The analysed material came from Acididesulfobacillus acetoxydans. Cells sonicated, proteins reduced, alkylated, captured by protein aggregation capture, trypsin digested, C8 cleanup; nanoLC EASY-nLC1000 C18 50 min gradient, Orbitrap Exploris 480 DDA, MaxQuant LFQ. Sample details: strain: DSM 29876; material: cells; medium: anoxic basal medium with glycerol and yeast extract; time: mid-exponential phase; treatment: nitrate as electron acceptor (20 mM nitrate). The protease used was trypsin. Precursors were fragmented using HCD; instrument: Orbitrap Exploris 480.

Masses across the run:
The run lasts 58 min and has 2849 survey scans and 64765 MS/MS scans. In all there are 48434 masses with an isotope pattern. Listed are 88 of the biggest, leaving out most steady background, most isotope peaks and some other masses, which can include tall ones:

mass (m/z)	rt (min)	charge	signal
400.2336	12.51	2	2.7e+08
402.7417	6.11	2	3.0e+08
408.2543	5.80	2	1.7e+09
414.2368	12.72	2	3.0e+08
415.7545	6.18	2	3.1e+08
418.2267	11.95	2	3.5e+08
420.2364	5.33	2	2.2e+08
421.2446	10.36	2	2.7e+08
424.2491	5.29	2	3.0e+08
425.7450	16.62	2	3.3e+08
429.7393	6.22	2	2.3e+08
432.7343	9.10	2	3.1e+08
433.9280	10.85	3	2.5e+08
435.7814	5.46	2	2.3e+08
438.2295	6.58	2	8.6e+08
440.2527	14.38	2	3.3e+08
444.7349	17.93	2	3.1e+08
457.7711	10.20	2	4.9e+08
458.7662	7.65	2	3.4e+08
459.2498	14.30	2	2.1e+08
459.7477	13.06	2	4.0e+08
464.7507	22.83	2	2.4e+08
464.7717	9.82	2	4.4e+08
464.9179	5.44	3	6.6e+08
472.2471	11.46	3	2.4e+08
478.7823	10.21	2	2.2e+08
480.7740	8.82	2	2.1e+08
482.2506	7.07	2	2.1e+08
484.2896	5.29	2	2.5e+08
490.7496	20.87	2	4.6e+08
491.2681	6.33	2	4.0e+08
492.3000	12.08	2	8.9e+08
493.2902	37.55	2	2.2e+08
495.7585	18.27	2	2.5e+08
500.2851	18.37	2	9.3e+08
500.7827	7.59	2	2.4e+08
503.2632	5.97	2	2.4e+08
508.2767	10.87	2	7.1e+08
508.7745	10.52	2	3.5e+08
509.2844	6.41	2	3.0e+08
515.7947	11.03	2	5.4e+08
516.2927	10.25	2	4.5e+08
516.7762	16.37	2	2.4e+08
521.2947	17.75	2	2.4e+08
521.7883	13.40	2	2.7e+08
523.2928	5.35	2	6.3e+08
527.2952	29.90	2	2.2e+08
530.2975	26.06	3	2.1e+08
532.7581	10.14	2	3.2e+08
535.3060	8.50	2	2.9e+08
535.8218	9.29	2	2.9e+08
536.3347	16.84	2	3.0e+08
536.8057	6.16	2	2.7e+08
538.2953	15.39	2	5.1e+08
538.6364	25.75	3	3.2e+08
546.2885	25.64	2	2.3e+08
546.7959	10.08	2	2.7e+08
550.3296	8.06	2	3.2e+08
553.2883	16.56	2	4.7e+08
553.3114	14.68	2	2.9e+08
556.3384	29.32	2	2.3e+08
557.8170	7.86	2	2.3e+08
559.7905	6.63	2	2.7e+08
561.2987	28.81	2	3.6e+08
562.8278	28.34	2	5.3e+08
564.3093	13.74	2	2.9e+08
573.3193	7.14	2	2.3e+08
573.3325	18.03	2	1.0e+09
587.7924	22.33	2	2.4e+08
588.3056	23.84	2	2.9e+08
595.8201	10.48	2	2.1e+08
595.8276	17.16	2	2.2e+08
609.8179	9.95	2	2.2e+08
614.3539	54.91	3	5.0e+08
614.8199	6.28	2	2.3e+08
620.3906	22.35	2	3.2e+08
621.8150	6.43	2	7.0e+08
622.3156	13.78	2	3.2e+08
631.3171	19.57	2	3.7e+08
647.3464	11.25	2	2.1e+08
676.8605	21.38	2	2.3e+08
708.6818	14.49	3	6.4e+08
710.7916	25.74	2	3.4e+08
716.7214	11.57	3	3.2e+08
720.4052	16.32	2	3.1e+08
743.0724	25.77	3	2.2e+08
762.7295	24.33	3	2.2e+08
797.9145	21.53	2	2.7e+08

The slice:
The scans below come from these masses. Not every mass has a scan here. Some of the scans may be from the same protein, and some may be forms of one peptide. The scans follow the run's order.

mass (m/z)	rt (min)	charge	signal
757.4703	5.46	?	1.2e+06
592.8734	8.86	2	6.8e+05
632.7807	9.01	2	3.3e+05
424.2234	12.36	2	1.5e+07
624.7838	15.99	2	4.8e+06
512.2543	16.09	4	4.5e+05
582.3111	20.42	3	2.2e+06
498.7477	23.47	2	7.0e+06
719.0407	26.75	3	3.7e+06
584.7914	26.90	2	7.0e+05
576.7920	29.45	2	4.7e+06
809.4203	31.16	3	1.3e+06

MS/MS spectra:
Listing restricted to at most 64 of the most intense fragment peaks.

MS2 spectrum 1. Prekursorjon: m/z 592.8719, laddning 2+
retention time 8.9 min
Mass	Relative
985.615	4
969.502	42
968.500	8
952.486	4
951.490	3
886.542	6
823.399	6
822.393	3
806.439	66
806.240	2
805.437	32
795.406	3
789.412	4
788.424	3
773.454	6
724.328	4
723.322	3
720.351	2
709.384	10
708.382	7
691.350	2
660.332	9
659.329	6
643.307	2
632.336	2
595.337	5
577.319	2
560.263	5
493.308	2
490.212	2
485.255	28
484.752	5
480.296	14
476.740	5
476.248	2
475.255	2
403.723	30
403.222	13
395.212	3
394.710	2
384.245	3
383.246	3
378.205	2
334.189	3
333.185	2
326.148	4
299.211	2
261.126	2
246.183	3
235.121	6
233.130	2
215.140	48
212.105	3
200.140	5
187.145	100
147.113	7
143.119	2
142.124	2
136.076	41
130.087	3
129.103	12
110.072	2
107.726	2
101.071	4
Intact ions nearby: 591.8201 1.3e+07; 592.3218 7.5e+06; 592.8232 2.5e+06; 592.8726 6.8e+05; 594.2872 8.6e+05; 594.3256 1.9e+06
Suggested sequence: AKVLGIKDVNK - strong, 90%
From: Fructose-1,6-bisphosphatase (DEACI_0376, A0A8S0W6D3)
Annotated peaks:
129.103  y1-H2O
147.113  y1
773.454  y7
886.542  y8
200.140  b2
985.615  y9
130.087  y1-NH3
299.211  b3
493.308  y9^2
475.255  y4
Likely co-fragmented peptide: TIYPNNPHVK/2 at m/z 591.82, with b2 215.140, y2 246.183, b3 378.205, y4 480.296, y6 708.382, y7 805.437, y8 968.500

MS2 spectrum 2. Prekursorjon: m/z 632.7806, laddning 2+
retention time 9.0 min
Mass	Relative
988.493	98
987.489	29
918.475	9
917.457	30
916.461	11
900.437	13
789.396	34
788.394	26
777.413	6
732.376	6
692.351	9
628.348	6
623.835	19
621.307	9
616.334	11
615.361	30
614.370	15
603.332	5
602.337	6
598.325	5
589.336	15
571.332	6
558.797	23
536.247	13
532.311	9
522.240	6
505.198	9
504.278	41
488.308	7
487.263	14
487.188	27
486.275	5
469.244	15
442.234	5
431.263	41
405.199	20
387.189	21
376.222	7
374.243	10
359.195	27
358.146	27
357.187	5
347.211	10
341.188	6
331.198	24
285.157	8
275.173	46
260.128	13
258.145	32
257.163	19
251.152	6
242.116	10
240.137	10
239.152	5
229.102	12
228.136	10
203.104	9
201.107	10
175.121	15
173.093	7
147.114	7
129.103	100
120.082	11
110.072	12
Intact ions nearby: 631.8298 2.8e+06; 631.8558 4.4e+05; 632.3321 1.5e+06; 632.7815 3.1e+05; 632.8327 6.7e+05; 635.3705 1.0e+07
Suggested sequence: EAADDAAVEAM[Oxidation]R - strong, 90%
From: Fructose-1,6-bisphosphatase (DEACI_0376, A0A8S0W6D3)
Annotated peaks:
175.121  y1
692.351  y6
621.307  y5
505.198  y4-NH3
173.093  a2
522.240  y4

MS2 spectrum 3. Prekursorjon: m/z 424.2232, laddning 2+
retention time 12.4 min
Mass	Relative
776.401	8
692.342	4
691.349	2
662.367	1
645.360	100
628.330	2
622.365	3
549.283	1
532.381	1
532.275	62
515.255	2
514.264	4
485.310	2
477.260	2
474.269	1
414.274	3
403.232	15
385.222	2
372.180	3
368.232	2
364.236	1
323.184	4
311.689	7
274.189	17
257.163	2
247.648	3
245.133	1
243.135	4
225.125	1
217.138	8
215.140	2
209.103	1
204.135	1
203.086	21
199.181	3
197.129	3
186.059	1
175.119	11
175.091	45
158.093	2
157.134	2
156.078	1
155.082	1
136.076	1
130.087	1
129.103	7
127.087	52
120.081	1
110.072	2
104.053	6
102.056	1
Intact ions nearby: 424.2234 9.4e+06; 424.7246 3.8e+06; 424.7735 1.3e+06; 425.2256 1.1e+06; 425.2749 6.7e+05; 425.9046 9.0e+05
Suggested sequence: AMIEEVR - very strong, 99%
From: Fructose-1,6-bisphosphatase (DEACI_0376, A0A8S0W6D3)
Annotated peaks:
645.360  y5
532.275  y4
175.091  a2
203.086  b2
274.189  y2
403.232  y3
175.119  y1
217.138  internal MI-CO
776.401  y6
104.053  Imm-M
323.184  y5^2
514.264  y4-H2O
243.135  internal IE
372.180  internal IEE
215.140  internal IE-CO
257.163  y2-NH3
385.222  y3-H2O
158.093  y1-NH3
628.330  y5-NH3
245.133  internal MI
102.056  Imm-E
225.125  internal IE-H2O

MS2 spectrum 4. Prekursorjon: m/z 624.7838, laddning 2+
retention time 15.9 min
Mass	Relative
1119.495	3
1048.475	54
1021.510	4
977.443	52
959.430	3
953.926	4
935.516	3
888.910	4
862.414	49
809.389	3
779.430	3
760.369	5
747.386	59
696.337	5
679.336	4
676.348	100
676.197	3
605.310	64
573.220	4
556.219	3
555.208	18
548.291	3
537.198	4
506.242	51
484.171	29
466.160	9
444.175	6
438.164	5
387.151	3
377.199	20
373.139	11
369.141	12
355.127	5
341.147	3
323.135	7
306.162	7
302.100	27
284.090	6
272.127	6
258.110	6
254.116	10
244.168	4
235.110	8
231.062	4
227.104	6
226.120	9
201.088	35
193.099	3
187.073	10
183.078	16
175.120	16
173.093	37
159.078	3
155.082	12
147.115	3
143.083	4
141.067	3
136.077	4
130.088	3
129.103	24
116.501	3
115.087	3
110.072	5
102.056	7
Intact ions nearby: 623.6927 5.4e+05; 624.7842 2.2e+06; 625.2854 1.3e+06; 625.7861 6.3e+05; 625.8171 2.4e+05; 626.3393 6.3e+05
Relative to scan 2, the neutral mass is about 15.99 Da lighter. Shared peaks include that scan's y1. Shifted by that mass: that scan's y4 to 506.242, y5 to 605.310, y6 to 676.348.
Suggested sequence: EAADDAAVEAMR - very strong, 99%
From: Fructose-1,6-bisphosphatase (DEACI_0376, A0A8S0W6D3)
Annotated peaks:
676.348  y6
605.310  y5
747.386  y7
1048.475  y10
977.443  y9
506.242  y4
862.414  y8
173.093  a2
201.088  b2
484.171  b5-H2O
302.100  internal ADD
377.199  y3
555.208  b6-H2O
175.120  y1
183.078  b2-H2O
369.141  b4-H2O
373.139  internal AADD
187.073  internal AD
254.116  b3-H2O
102.056  a1
306.162  y2
258.110  internal AAD
272.127  b3
143.083  internal AA
231.062  internal DD
573.220  b6
159.078  internal AD-CO
387.151  b4
115.087  internal AA-CO
959.430  y9-H2O

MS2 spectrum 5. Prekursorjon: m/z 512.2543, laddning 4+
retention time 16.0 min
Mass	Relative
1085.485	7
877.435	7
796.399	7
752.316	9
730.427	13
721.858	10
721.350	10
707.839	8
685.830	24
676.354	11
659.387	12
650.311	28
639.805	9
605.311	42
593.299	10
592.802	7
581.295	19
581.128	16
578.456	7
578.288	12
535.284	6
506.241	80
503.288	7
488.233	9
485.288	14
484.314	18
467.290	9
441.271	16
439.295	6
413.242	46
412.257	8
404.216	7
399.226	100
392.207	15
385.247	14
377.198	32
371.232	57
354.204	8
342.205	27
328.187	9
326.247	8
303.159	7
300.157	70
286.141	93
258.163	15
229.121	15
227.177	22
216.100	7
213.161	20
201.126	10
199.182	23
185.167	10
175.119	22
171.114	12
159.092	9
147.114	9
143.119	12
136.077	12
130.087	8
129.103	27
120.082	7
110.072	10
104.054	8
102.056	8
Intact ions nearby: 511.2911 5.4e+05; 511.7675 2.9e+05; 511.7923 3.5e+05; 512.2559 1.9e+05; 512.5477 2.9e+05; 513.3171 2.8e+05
Relative to scan 4, this peptide measures about 797.44 Da heavier. Shared peaks include scan 4's y1, y3, y4, y5 and y6.
Suggested sequence: WVGRGNKEAADDAAVEAMR - strong, 90%
From: Fructose-1,6-bisphosphatase (DEACI_0376, A0A8S0W6D3)
Annotated peaks:
506.241  y4
300.157  internal AVE
605.311  y5
377.198  y3
650.311  b12^2
685.830  b13^2
175.119  y1
258.163  a2
676.354  y6
593.299  b11^2 13C
721.350  b14^2
488.233  y4-H2O
159.092  Imm-W
104.054  Imm-M
102.056  Imm-E
592.802  b11^2
303.159  y5^2
535.284  b10^2

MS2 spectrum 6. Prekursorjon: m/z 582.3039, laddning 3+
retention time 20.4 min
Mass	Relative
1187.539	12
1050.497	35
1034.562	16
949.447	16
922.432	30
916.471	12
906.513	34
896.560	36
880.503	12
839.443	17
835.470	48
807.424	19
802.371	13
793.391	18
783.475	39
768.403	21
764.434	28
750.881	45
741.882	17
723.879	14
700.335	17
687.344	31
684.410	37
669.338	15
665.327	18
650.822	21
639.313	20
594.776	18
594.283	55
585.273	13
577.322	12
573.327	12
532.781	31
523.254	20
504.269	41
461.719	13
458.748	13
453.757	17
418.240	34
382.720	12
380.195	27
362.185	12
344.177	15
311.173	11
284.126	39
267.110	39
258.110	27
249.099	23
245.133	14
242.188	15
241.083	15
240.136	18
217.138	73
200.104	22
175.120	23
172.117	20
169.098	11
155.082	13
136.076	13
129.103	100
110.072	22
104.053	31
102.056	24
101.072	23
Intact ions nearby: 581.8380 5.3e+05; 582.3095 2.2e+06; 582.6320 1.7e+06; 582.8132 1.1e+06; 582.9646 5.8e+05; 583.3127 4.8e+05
Suggested sequence: MLTVIHTFDGPDKDR - strong, 90%
From: Antibiotic biosynthesis monooxygenase (DEACI_1825, A0A8S0WFM0)
Annotated peaks:
217.138  a2
594.283  y10^2
750.881  y13^2
1050.497  y9
418.240  y3
687.344  y6
104.053  Imm-M
175.120  y1
110.072  Imm-H
650.822  y11^2
807.424  y14^2
741.882  y13-H2O^2
949.447  y8
669.338  y6-H2O
344.177  y6^2
245.133  b2
585.273  y10-H2O^2
802.371  y7
1187.539  y10
Likely co-fragmented peptide: EHLVAELVPR/2 at m/z 581.84, with b2 267.110, b3 380.195, y6 684.410, y7 783.475, y8 896.560

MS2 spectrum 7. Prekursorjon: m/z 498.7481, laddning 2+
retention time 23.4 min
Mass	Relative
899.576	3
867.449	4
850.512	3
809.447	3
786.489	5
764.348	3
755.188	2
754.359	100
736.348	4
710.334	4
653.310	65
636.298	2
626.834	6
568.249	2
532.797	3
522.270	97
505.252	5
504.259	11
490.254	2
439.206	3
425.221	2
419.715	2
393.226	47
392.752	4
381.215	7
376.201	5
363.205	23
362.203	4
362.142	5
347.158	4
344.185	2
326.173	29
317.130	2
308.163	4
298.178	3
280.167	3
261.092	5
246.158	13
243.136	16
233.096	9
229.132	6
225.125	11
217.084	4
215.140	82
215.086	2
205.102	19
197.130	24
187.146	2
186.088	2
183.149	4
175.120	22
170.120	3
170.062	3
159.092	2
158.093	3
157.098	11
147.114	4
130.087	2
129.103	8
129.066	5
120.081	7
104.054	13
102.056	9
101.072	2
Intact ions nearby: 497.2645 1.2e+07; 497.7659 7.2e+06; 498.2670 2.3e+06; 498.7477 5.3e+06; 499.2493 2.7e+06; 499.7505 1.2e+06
Suggested sequence: ELTMEFAR - very strong, 99%
From: Fructose-1,6-bisphosphatase (DEACI_0376, A0A8S0W6D3)
Annotated peaks:
754.359  y6
522.270  y4
215.140  a2
653.310  y5
393.226  y3
326.173  b3-H2O
175.120  y1
205.102  internal TM-CO
243.136  b2
246.158  y2
104.054  Imm-M
225.125  b2-H2O
504.259  y4-H2O
233.096  internal TM
102.056  a1
120.081  Imm-F
229.132  y2-NH3
362.142  internal TME
261.092  internal ME
376.201  y3-NH3
867.449  y7
736.348  y6-H2O
158.093  y1-NH3
344.185  b3
425.221  y7-H2O^2
215.086  internal TM-H2O

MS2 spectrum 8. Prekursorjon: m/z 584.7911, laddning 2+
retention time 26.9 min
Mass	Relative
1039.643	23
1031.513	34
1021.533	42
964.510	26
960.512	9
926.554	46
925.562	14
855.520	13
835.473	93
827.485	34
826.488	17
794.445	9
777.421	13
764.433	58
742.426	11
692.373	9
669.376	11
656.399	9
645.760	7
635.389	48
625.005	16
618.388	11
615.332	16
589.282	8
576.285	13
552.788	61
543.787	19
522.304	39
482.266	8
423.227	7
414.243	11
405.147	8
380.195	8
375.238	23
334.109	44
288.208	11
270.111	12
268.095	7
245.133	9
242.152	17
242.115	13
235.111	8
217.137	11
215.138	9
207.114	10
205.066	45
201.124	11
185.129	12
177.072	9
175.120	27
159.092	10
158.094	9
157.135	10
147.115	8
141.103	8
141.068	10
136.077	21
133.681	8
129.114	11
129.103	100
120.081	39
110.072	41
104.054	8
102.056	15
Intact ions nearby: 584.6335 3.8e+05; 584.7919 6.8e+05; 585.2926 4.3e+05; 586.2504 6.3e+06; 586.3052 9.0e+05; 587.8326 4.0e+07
Suggested sequence: M[Oxidation]GEAELFSIR - very strong, 99%
From: CO dehydrogenase flavoprotein C-terminal domain (DEACI_0300, A0A8S0W5B7)
Annotated peaks:
835.473  y7
552.788  precursor-CH4SO^2
764.433  y6
635.389  y5
205.066  b2
334.109  b3
1021.533  y9
522.304  y4
120.081  Imm-F
175.120  y1
964.510  y8
375.238  y3
102.056  Imm-E
576.285  precursor-NH3^2
270.111  b3-CH4SO
201.124  internal SI
288.208  y2
129.114  Imm-R
141.068  b2-CH4SO
207.114  internal FS-CO
158.094  y1-NH3
177.072  a2
405.147  b4
235.111  internal FS
104.054  Imm-M

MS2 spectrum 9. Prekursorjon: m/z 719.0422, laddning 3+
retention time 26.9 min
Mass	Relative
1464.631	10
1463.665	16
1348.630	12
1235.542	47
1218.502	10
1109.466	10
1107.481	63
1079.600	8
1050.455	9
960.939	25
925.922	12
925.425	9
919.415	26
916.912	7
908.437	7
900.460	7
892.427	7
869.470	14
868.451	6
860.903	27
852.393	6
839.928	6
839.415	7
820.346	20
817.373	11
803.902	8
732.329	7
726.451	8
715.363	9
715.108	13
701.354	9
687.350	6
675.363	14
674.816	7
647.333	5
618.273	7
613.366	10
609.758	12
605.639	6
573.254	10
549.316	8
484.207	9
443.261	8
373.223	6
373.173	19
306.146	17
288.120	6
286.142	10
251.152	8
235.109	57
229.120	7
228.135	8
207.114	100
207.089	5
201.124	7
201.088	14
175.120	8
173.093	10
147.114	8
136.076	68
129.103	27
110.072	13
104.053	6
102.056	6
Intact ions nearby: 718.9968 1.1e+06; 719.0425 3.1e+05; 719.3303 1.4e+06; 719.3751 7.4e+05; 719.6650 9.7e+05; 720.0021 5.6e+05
Suggested sequence: GGLLHAPDMYMDKIAVGPAAK - strong, 90%
From: Fructose-1,6-bisphosphatase (DEACI_0376, A0A8S0W6D3)
Annotated peaks:
136.076  Imm-Y
129.103  y1-H2O
110.072  Imm-H
613.366  y7
803.902  y15^2
549.316  b6
228.135  b3
147.114  y1
443.261  y5
726.451  y8
201.124  y2-NH3
839.415  y16^2
892.427  b9
104.053  Imm-M

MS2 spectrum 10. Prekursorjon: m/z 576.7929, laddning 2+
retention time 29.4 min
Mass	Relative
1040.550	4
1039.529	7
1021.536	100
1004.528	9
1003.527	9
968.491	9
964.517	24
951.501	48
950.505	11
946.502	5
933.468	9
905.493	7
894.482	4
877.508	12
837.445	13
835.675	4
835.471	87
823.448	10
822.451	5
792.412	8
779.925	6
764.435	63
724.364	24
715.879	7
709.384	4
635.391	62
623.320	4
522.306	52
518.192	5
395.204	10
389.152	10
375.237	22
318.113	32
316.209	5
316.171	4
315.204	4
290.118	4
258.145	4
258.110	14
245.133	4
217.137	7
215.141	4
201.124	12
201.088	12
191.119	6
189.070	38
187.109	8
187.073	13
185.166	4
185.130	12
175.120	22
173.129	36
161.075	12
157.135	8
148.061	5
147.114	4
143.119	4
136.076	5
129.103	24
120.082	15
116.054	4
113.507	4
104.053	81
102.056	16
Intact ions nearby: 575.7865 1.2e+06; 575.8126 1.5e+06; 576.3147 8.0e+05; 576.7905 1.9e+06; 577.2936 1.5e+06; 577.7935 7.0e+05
Relative to scan 8, the neutral mass is about 16.00 Da lighter. The peaks in common include that scan's y1, y3, y4, y5, y6, y7, y8 and y9. Moved by the same mass: scan 8's b2 to 189.070, b3 to 318.113, b4 to 389.152.
Suggested sequence: MGEAELFSIR - very strong, 99%
From: CO dehydrogenase flavoprotein C-terminal domain (DEACI_0300, A0A8S0W5B7)
Annotated peaks:
1021.536  y9
835.471  y7
104.053  Imm-M
764.435  y6
635.391  y5
522.306  y4
189.070  b2
173.129  internal SI-CO
318.113  b3
964.517  y8
375.237  y3
175.120  y1
102.056  Imm-E
120.082  Imm-F
258.110  internal GEA
187.073  internal GE
201.088  internal EA
201.124  internal SI
161.075  a2
389.152  b4
1004.528  y9-H2O 13C
1003.527  y9-H2O
946.502  y8-H2O
518.192  b5
290.118  a3
Likely co-fragmented peptide: IAMITLDYGR/2 at m/z 576.81, with b2 185.130, b3 316.171, y3 395.204, y5 623.320, y6 724.364, y8 968.491, y9 1039.529

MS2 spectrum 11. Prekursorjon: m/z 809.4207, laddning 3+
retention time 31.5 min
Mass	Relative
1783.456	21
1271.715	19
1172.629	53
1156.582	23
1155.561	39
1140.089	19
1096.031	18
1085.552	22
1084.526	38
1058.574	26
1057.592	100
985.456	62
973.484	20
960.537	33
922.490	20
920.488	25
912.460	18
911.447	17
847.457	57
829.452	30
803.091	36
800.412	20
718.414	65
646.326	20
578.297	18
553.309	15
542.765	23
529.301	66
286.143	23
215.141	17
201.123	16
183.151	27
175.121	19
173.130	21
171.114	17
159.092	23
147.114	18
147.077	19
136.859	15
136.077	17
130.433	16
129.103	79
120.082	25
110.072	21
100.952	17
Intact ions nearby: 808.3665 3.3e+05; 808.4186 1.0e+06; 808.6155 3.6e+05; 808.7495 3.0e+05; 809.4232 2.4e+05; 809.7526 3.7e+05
Suggested sequence: LGTGESPEVDVAVDPLEGTNIVSK - strong, 90%
From: Fructose-1,6-bisphosphatase (DEACI_0376, A0A8S0W6D3)
Annotated peaks:
1057.592  y10
129.103  y1-H2O
529.301  y10^2
718.414  y7
985.456  b10
847.457  y8
1172.629  y11
1155.561  b12
1084.526  b11
960.537  y9
829.452  y8-H2O
286.143  internal DVA
147.114  y1
578.297  y11-NH3^2
215.141  y4-NH3^2
171.114  b2

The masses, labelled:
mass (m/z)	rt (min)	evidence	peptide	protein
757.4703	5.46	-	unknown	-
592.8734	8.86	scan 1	AKVLGIKDVNK	Fructose-1,6-bisphosphatase (A0A8S0W6D3)
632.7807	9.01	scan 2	EAADDAAVEAM[Oxidation]R	Fructose-1,6-bisphosphatase (A0A8S0W6D3)
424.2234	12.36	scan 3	AMIEEVR	Fructose-1,6-bisphosphatase (A0A8S0W6D3)
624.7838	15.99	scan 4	EAADDAAVEAMR	Fructose-1,6-bisphosphatase (A0A8S0W6D3)
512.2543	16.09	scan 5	WVGRGNKEAADDAAVEAMR	Fructose-1,6-bisphosphatase (A0A8S0W6D3)
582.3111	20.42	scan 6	MLTVIHTFDGPDKDR	Antibiotic biosynthesis monooxygenase (A0A8S0WFM0)
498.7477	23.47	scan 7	ELTMEFAR	Fructose-1,6-bisphosphatase (A0A8S0W6D3)
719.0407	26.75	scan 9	GGLLHAPDMYMDKIAVGPAAK	Fructose-1,6-bisphosphatase (A0A8S0W6D3)
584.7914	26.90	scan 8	M[Oxidation]GEAELFSIR	CO dehydrogenase flavoprotein C-terminal domain (A0A8S0W5B7)
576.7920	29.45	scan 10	MGEAELFSIR	CO dehydrogenase flavoprotein C-terminal domain (A0A8S0W5B7)
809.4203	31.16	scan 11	LGTGESPEVDVAVDPLEGTNIVSK	Fructose-1,6-bisphosphatase (A0A8S0W6D3)

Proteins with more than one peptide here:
- Scans 1, 2, 3, 4, 5, 7, 9 and 11: 7 peptides of Fructose-1,6-bisphosphatase (DEACI_0376, A0A8S0W6D3). These scans cover residues 4-11, 23-41, 72-95, 110-130, 169-175 and 243-253 of its 324 residues.